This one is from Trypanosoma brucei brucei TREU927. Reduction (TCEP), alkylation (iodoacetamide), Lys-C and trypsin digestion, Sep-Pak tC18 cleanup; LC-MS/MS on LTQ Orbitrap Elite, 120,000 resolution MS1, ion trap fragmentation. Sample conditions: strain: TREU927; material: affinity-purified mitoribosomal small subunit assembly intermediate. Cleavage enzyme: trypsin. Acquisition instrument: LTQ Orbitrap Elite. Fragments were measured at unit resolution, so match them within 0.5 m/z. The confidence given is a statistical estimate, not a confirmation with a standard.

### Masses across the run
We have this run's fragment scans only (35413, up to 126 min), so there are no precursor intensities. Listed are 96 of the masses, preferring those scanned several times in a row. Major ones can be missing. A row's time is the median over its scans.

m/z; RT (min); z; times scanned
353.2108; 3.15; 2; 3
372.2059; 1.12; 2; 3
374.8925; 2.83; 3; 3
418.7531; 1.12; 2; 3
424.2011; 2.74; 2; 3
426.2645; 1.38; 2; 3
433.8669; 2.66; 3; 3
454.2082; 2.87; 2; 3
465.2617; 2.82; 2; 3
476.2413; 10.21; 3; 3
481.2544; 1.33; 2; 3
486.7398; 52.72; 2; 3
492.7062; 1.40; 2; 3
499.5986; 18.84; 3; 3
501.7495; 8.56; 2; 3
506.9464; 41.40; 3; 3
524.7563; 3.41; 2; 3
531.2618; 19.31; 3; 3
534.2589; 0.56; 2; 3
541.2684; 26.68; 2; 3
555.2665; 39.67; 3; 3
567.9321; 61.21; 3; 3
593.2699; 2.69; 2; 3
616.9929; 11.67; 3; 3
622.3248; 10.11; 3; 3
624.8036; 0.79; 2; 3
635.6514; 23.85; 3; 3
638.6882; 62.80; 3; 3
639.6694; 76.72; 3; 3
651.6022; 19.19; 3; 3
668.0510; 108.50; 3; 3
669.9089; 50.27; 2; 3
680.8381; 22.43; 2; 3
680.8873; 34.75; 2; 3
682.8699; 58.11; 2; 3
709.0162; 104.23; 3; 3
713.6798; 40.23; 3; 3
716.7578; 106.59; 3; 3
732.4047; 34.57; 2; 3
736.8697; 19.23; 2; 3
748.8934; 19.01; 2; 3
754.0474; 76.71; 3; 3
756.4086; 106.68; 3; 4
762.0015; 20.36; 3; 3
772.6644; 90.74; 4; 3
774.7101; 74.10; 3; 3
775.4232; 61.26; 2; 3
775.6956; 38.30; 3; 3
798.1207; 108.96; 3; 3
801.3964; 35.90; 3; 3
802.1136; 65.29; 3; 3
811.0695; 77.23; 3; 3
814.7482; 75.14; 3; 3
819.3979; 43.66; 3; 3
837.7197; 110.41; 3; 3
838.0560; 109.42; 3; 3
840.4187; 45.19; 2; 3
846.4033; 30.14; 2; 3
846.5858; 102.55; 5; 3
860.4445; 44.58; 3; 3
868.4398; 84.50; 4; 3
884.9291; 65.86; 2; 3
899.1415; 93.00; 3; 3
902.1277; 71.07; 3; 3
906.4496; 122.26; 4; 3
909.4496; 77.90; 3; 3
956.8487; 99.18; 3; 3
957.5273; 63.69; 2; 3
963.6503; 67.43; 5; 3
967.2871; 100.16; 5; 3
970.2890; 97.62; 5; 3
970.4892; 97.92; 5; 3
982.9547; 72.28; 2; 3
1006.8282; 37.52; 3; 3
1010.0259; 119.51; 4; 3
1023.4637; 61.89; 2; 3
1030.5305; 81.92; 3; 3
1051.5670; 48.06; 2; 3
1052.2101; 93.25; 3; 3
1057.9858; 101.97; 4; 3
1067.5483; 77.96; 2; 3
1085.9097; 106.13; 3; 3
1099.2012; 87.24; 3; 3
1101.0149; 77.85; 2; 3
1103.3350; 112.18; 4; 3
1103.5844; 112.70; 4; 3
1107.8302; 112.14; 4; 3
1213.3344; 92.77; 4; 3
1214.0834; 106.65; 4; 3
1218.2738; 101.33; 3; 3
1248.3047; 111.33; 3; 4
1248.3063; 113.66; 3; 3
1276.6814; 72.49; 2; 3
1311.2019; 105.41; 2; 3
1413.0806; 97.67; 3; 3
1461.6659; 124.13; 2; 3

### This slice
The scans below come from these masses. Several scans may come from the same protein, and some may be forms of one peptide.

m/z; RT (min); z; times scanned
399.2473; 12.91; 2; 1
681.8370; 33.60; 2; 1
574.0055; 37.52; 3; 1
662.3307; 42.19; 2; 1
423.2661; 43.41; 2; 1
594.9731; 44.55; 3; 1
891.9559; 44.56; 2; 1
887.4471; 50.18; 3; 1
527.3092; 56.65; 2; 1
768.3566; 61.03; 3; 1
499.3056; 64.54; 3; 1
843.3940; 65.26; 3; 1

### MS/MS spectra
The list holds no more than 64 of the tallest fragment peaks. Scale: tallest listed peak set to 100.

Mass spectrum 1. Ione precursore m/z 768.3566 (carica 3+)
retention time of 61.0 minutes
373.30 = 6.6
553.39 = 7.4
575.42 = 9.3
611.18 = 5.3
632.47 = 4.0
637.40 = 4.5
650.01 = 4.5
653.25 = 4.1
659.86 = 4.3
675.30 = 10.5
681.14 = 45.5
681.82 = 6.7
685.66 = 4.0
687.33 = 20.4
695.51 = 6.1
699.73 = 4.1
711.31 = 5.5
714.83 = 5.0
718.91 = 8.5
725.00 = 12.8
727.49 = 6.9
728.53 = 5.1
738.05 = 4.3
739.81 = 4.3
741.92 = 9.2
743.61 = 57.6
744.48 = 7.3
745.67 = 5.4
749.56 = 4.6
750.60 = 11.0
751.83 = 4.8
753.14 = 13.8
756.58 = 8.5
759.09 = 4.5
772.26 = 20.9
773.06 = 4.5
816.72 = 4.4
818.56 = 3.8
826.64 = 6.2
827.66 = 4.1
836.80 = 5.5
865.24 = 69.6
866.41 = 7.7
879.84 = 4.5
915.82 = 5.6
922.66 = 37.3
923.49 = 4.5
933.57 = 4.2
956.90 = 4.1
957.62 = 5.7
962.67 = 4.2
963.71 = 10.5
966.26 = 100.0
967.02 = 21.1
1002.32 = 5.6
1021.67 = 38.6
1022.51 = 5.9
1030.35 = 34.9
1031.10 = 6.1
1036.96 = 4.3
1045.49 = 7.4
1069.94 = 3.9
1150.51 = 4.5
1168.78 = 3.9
Plausible peptides:
1. MLQSDGEGPPAAWHVFEEFR (0.99)
Source protein: Pentacotripeptide-repeat region of PRORP domain-containing protein (Tb06.26G9.920, Q587A6)
Identified fragments: b3 = 373.30, b5 = 575.42, b6 = 632.47, y18 3+ = 687.33, y19-H2O 3+ = 718.91, y19 3+ = 725.00, y5 = 727.49, y12 2+ = 743.61, y13 2+ = 772.26, b8 = 818.56, y6 = 826.64, y6 M+1 = 827.66, y15 2+ = 865.24, y16 2+ = 922.66, y7 = 963.71, y17 2+ = 966.26, y18 2+ = 1030.35

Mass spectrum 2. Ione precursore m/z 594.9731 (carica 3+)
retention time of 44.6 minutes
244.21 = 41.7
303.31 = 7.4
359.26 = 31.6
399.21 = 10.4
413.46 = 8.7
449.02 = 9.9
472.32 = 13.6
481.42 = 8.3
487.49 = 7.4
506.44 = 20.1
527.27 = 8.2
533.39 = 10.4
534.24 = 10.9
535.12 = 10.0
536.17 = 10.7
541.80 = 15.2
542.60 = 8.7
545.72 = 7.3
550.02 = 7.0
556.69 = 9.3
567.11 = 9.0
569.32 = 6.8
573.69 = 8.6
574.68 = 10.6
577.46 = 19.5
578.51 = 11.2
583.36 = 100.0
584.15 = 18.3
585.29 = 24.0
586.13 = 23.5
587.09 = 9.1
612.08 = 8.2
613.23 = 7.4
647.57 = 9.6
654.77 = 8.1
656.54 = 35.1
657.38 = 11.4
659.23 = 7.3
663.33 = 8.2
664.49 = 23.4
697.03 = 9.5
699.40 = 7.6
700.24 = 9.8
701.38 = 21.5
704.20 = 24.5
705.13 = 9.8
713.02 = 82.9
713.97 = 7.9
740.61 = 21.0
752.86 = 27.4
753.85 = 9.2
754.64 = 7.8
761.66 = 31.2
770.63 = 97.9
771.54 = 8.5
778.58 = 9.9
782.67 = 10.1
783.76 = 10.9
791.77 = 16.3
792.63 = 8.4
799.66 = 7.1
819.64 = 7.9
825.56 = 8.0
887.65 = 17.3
Plausible peptides:
1. QHDIFALADATQIDPK (0.99)
Source protein: Succinate--CoA ligase [ADP-forming] subunit beta, mitochondrial (Tb10.6k15.3250, Q38AM2)
Identified fragments: y2 = 244.21, y3 = 359.26, b7 2+ = 413.46, b8 2+ = 449.02, y4 = 472.32, b9 2+ = 506.44, b10 2+ = 541.80, b11-H2O 2+ or y5-NH3 = 583.36, b12 2+ = 656.54, y6 = 701.38, b13 2+ = 713.02, b14-H2O 2+ = 761.66, b14 2+ = 770.63, b7 = 825.56

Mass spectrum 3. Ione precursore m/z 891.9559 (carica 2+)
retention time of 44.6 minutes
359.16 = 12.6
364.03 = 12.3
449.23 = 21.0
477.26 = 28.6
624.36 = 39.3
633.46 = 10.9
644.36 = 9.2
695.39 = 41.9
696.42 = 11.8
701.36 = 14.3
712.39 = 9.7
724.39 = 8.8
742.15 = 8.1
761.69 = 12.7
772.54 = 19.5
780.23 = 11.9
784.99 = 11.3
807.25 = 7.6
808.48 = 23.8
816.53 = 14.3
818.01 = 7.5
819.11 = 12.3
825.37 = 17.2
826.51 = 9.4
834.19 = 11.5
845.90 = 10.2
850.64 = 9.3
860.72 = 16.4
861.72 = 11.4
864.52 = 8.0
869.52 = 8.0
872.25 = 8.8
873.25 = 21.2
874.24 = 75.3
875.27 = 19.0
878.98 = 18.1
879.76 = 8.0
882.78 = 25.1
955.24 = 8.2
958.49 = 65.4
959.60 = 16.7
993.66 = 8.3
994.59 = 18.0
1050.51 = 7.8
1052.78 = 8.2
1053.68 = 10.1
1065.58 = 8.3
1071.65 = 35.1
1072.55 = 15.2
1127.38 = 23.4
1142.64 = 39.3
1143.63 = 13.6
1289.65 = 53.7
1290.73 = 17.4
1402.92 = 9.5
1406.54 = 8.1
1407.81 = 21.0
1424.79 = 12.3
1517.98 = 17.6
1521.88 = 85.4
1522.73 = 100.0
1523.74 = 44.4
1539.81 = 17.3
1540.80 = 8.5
Same neutral mass as scan 2, in a different charge state and at about the same time. Shared peaks include that scan's b7, y3 and y6.
Plausible peptides:
1. QHDIFALADATQIDPK (0.99)
Source protein: Succinate--CoA ligase [ADP-forming] subunit beta, mitochondrial (Tb10.6k15.3250, Q38AM2)
Identified fragments: y3 = 359.16, b3-NH3 = 364.03, b4-NH3 = 477.26, b5-NH3 = 624.36, b6-NH3 = 695.39, b6-NH3 M+1 = 696.42, y6 = 701.36, b6 = 712.39, y7 = 772.54, b7-H2O = 807.25, b7-NH3 = 808.48, b15 2+ or y15-H2O 2+ = 819.11, b7 = 825.37, b7 M+1 = 826.51, y8-H2O = 869.52, y9 = 958.49, y9 M+1 = 959.60, b9-H2O = 993.66, b9-NH3 = 994.59, y10-H2O = 1053.68, b10-NH3 = 1065.58, y10 = 1071.65, y10 M+1 = 1072.55, y11 = 1142.64, y11 M+1 = 1143.63, y12 = 1289.65, y12 M+1 = 1290.73, y13 = 1402.92, b13-NH3 = 1407.81, b13 = 1424.79, y14 = 1517.98, b14-H2O = 1521.88, b14-NH3 = 1522.73, b14-NH3 M+1 = 1523.74, b14 = 1539.81, b14 M+1 = 1540.80

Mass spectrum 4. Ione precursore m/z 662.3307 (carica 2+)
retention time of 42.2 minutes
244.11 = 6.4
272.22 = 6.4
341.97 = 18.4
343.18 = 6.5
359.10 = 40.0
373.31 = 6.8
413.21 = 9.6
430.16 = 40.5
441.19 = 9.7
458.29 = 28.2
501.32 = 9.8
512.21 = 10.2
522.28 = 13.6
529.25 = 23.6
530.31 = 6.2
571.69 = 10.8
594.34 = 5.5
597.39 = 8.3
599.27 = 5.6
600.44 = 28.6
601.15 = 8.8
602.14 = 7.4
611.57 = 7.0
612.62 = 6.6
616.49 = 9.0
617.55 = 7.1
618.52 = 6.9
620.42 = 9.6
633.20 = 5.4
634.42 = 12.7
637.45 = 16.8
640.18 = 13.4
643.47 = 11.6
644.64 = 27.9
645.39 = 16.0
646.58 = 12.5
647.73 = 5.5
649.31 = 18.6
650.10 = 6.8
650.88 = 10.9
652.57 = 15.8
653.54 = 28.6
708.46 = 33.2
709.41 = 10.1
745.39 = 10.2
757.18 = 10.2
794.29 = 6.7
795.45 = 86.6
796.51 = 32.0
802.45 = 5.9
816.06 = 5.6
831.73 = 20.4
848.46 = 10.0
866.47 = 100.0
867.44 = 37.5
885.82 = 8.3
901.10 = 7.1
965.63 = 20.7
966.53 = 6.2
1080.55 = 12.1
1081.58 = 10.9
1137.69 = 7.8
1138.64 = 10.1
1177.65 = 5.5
Plausible peptides:
1. WGDVASADYVLK (0.99)
Source protein: Pentacotripeptide-repeat region of PRORP domain-containing protein (Tb06.26G9.920, Q587A6)
Identified fragments: b2 = 244.11, b3 or y3 = 359.10, a4 = 430.16, b4 = 458.29, a5 = 501.32, y4 = 522.28, b5 = 529.25, b5 M+1 = 530.31, b6-NH3 = 599.27, b6 = 616.49, y5-NH3 = 620.42, y5 = 637.45, precursor-H2O 2+ = 653.54, y6 = 708.46, y6 M+1 = 709.41, y7 = 795.45, y7 M+1 = 796.51, b8 = 802.45, y8-H2O = 848.46, y8 = 866.47, y8 M+1 = 867.44, y9 = 965.63, y9 M+1 = 966.53, y10 = 1080.55, y11 = 1137.69, b11 = 1177.65

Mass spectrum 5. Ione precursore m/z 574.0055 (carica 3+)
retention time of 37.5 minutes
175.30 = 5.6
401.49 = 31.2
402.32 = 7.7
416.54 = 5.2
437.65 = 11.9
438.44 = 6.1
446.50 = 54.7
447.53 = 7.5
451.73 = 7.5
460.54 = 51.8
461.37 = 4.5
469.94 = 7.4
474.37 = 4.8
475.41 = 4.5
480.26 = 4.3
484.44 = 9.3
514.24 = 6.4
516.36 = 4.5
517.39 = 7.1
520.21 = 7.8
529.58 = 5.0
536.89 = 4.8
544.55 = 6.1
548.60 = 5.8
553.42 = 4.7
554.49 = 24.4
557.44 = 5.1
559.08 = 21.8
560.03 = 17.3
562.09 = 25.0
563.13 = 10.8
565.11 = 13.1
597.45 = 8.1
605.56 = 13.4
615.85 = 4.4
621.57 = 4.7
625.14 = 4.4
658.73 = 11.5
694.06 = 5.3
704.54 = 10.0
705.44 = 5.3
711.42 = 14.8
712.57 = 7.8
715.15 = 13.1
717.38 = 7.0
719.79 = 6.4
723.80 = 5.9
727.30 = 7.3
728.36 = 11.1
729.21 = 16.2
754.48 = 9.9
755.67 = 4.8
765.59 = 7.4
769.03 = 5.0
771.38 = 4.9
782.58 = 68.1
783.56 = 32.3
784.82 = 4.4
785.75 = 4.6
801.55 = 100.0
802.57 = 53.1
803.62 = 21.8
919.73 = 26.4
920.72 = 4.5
Plausible peptides:
1. RLTLLNAHPVMSLVR (0.99)
Source protein: Pentacotripeptide-repeat region of PRORP domain-containing protein (Tb06.26G9.920, Q587A6)
Identified fragments: y1 = 175.30, y7 2+ = 401.49, b8 2+ = 460.54, y8 2+ = 469.94, y4 = 474.37, b4 = 484.44, b5 = 597.45, y5 = 605.56, b12-H2O 2+ = 658.73, y6 = 704.54, y6 M+1 = 705.44, b6 = 711.42, b6 M+1 = 712.57, b13-H2O 2+ = 715.15, b7 or y14 2+ = 782.58, y7 = 801.55, y7 M+1 = 802.57, b8 = 919.73, b8 M+1 = 920.72

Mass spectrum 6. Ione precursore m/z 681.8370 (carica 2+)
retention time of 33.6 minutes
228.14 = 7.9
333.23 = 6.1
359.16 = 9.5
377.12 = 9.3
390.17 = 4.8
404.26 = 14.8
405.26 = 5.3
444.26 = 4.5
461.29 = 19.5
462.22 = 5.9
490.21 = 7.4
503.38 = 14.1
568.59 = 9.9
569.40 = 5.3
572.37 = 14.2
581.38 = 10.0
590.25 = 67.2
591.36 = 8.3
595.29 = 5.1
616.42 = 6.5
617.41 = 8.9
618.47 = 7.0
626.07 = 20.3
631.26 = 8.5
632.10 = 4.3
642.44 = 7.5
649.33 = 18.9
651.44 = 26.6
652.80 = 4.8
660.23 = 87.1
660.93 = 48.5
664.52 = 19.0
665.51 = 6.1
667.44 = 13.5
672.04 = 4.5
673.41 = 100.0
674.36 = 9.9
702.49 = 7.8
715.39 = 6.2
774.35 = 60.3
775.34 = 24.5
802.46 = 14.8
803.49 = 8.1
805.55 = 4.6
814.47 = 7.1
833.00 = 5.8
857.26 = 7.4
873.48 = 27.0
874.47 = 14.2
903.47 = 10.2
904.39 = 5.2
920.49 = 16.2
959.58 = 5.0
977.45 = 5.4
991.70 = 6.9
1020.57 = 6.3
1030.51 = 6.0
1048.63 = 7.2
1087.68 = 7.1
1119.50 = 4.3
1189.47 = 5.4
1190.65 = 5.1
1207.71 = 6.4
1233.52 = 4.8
Plausible peptides:
1. C(+57.02)DTIAEGIVAASR (0.99)
Source protein: Succinate--CoA ligase [ADP-forming] subunit beta, mitochondrial (Tb10.6k15.3250, Q38AM2)
Identified fragments: y3 = 333.23, b3-H2O = 359.16, b3 = 377.12, y4 = 404.26, y4 M+1 = 405.26, b4 = 490.21, y5 = 503.38, y6 = 616.42, y7 = 673.41, y7 M+1 = 674.36, y8 = 802.46, y8 M+1 = 803.49, y9 = 873.48, y9 M+1 = 874.47, b9 = 959.58, b10 = 1030.51, y11 = 1087.68

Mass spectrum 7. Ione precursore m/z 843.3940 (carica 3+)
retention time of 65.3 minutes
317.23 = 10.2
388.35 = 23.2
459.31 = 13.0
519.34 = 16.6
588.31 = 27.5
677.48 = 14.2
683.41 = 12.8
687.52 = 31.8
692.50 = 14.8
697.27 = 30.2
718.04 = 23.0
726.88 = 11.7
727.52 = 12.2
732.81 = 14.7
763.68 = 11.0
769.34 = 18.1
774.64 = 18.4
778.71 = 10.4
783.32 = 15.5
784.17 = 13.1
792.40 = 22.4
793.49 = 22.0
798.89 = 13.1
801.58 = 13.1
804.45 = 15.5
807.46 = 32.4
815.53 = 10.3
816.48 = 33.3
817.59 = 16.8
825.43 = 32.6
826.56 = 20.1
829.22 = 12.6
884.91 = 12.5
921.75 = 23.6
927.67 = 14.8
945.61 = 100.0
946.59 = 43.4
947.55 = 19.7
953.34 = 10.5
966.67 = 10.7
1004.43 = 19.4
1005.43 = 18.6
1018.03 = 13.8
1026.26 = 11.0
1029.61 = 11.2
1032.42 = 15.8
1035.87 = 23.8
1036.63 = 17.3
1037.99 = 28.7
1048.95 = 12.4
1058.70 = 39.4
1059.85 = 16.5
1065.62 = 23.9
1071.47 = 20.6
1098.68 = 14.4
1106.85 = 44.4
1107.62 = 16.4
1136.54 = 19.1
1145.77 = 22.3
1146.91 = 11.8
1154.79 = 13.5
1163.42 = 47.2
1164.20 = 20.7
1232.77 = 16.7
Plausible peptides:
1. EGGC(+57.02)KTEFGVAC(+57.02)SSIEEVEAALGK (0.99)
Source protein: Succinate--CoA ligase [ADP-forming] subunit beta, mitochondrial (Tb10.6k15.3250, Q38AM2)
Identified fragments: y3 or b6 2+ = 317.23, y4 = 388.35, y5 = 459.31, y6 = 588.31, b13-H2O 2+ = 683.41, y7 = 687.52, b13 2+ = 692.50, y13 2+ = 697.27, b14-H2O 2+ = 726.88, y14 2+ = 732.81, b15 2+ = 792.40, y8 = 816.48, y8 M+1 = 817.59, b17 2+ = 921.75, y9 = 945.61, y9 M+1 = 946.59, b19 2+ = 1035.87, y10 = 1058.70, y10 M+1 = 1059.85, b10 = 1065.62, b21 2+ = 1106.85, b11 = 1136.54, y11 = 1145.77, y11 M+1 = 1146.91, b22 2+ = 1163.42, y12 = 1232.77

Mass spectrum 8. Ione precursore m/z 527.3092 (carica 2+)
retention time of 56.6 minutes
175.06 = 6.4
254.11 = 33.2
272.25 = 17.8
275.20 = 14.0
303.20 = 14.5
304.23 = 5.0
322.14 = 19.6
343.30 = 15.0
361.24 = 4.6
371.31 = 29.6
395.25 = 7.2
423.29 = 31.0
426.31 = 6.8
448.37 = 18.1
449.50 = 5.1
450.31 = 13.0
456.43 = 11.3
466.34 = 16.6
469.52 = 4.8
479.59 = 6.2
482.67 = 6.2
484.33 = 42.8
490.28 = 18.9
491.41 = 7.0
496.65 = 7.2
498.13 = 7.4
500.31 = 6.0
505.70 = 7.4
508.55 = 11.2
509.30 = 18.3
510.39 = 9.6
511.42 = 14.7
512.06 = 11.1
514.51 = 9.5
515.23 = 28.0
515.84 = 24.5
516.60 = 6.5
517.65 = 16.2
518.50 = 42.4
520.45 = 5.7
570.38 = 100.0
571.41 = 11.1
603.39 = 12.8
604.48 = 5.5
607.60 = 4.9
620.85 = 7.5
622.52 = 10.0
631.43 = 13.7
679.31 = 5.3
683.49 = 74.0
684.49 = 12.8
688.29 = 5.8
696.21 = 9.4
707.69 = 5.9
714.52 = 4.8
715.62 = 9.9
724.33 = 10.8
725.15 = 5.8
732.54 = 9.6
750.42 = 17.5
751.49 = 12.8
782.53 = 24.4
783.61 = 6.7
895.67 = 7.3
Plausible peptides:
1. ASLVLFTFR (0.99)
Source protein: Pentacotripeptide-repeat region of PRORP domain-containing protein (Tb06.26G9.920, Q587A6)
Identified fragments: y1 = 175.06, b3-H2O = 254.11, b3 = 272.25, y2 = 322.14, a4 = 343.30, b4 = 371.31, y3 = 423.29, y7 2+ = 448.37, a5 = 456.43, b5-H2O = 466.34, b5 = 484.33, precursor-H2O 2+ = 518.50, y4 = 570.38, y4 M+1 = 571.41, b6 = 631.43, y5 = 683.49, y5 M+1 = 684.49, b7-H2O = 714.52, b7 = 732.54, y6 = 782.53, y6 M+1 = 783.61, y7 = 895.67

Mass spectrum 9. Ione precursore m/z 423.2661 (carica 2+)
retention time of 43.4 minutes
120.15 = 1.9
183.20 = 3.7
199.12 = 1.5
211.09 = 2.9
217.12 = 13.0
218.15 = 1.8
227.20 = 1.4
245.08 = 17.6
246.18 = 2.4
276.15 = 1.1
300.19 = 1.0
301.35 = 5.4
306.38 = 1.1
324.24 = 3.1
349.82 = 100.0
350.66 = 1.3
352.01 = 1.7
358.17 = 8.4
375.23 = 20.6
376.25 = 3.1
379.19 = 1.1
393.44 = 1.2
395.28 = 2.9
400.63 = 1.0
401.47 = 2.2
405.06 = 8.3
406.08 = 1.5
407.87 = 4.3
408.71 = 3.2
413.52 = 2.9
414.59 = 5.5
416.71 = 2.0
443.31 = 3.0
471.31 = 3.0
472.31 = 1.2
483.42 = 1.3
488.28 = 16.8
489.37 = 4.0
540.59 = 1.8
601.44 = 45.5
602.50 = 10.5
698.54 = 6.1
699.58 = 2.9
Plausible peptides:
1. FPLLSIR (0.99)
Source protein: Pentacotripeptide-repeat region of PRORP domain-containing protein (Tb06.26G9.920, Q587A6)
Identified fragments: a2 = 217.12, b2 = 245.08, y5 2+ = 301.35, y6 2+ = 349.82, b3 = 358.17, y3 = 375.23, y3 M+1 = 376.25, a4 = 443.31, y4 = 488.28, y4 M+1 = 489.37, y5 = 601.44, y5 M+1 = 602.50, y6 = 698.54, y6 M+1 = 699.58

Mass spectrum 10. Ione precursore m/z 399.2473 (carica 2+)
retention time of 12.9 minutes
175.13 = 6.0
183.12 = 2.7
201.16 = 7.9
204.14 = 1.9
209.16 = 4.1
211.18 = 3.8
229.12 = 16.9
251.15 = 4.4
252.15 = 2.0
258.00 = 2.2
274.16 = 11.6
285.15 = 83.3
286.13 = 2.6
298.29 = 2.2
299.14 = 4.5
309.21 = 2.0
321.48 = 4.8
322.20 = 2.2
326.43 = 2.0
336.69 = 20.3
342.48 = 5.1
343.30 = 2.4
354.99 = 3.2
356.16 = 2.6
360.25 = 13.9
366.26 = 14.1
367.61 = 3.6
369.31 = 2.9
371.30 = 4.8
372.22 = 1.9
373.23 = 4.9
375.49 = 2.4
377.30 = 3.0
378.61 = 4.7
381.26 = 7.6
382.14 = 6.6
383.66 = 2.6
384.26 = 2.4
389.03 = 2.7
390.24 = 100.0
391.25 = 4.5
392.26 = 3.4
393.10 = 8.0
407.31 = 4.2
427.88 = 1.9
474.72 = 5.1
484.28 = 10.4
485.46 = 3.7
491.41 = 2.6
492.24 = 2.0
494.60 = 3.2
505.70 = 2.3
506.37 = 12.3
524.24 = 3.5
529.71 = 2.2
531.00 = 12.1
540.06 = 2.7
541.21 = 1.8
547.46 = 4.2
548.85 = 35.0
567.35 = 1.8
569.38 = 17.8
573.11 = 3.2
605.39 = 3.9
Plausible peptides:
1. EVPVVVR (0.95)
Source protein: Succinate--CoA ligase [ADP-forming] subunit beta, mitochondrial (Tb10.6k15.3250, Q38AM2)
Identified fragments: y1 = 175.13, a2 = 201.16, b2-H2O = 211.18, b2 = 229.12, y2 = 274.16, y5 2+ = 285.15, y3 = 373.23, precursor-H2O 2+ = 390.24, b4-H2O = 407.31, b5-H2O = 506.37, b5 = 524.24, y5 = 569.38, b6-H2O = 605.39

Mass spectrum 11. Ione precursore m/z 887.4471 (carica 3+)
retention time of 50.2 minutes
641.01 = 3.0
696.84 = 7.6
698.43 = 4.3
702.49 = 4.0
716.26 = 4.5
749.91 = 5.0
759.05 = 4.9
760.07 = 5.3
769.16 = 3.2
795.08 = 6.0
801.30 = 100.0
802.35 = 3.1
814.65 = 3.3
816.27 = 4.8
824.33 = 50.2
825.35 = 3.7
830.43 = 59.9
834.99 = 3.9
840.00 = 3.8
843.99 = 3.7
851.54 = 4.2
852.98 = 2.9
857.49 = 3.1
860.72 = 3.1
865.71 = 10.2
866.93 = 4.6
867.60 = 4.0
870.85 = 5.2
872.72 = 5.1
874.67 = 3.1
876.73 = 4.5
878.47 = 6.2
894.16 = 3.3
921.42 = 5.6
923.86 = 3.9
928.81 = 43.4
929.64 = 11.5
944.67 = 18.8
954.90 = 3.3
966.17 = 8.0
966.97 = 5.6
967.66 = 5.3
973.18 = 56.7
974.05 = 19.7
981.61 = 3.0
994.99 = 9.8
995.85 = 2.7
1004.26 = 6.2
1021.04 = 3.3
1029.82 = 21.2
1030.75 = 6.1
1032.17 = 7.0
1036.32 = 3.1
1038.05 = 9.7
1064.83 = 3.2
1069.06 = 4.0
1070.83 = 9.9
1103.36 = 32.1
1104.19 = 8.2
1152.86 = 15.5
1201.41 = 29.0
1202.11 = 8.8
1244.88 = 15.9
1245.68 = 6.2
Plausible peptides:
1. TASPVFIGSAEGGMGIEELAQKQPDK (0.90)
Source protein: Succinate--CoA ligase [ADP-forming] subunit beta, mitochondrial (Tb10.6k15.3250, Q38AM2)
Identified fragments: b7-H2O = 698.43, b7 = 716.26, y15 2+ or y23 3+ = 801.30, y24 3+ = 830.43, y16 2+ = 865.71, y18 2+ = 944.67, y19 2+ = 973.18, y20 2+ = 1029.82, y21 2+ = 1103.36, y22 2+ = 1152.86, y23 2+ = 1201.41, y24 2+ = 1244.88

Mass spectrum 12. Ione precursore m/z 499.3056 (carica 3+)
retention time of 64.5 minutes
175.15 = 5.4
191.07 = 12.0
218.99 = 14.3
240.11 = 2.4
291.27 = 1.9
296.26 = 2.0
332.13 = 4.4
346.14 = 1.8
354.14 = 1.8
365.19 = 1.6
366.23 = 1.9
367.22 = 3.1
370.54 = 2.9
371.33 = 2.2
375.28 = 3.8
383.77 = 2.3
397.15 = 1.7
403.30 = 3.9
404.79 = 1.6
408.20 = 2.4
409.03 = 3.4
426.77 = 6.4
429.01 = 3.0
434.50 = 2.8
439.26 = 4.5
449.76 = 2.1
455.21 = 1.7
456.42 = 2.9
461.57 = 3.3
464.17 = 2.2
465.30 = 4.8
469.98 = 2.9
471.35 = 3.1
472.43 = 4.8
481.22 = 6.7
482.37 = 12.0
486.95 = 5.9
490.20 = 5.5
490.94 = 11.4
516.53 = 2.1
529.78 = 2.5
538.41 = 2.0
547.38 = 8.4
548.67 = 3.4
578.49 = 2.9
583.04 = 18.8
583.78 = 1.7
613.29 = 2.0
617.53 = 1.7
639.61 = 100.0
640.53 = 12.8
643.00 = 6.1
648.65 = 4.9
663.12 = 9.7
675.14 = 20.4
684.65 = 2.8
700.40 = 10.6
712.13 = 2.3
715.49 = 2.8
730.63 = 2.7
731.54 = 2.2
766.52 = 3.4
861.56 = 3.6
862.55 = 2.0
Plausible peptides:
1. FALALLHLETLVR (0.99)
Source protein: Pentacotripeptide-repeat region of PRORP domain-containing protein (Tb06.26G9.920, Q587A6)
Identified fragments: y1 = 175.15, a2 = 191.07, b2 = 218.99, b3 = 332.13, b7 2+ = 383.77, b4 = 403.30, y8 2+ = 490.94, y9 2+ = 547.38, y10 2+ = 583.04, y11 2+ = 639.61, y12 2+ = 675.14, b7 = 766.52

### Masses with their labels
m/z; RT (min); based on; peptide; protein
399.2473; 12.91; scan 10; EVPVVVR; Succinate--CoA ligase [ADP-forming] subunit beta, mitochondrial (Q38AM2)
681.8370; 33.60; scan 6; C(+57.02)DTIAEGIVAASR; Succinate--CoA ligase [ADP-forming] subunit beta, mitochondrial (Q38AM2)
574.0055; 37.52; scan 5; RLTLLNAHPVMSLVR; Tb06.26G9.920
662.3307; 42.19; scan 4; WGDVASADYVLK; Tb06.26G9.920
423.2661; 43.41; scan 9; FPLLSIR; Tb06.26G9.920
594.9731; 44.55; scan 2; QHDIFALADATQIDPK; Succinate--CoA ligase [ADP-forming] subunit beta, mitochondrial (Q38AM2)
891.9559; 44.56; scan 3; QHDIFALADATQIDPK; Succinate--CoA ligase [ADP-forming] subunit beta, mitochondrial (Q38AM2)
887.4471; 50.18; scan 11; TASPVFIGSAEGGMGIEELAQKQPDK; Succinate--CoA ligase [ADP-forming] subunit beta, mitochondrial (Q38AM2)
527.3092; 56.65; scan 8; ASLVLFTFR; Tb06.26G9.920
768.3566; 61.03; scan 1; MLQSDGEGPPAAWHVFEEFR; Tb06.26G9.920
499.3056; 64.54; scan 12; FALALLHLETLVR; Tb06.26G9.920
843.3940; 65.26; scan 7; EGGC(+57.02)KTEFGVAC(+57.02)SSIEEVEAALGK; Succinate--CoA ligase [ADP-forming] subunit beta, mitochondrial (Q38AM2)

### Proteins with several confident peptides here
- Scans 1, 4, 5, 8, 9 and 12: 6 peptides of Pentacotripeptide-repeat region of PRORP domain-containing protein (Tb06.26G9.920, Q587A6). These scans cover residues 33-52, 197-203, 318-329, 344-356, 390-404 and 451-459 of its 603 residues.
- Scans 2, 3, 6, 7, 10 and 11: 5 peptides of Succinate--CoA ligase [ADP-forming] subunit beta, mitochondrial (Tb10.6k15.3250, Q38AM2). These scans cover residues 122-145, 234-259, 342-357, 441-453 and 462-468 of its 506 residues.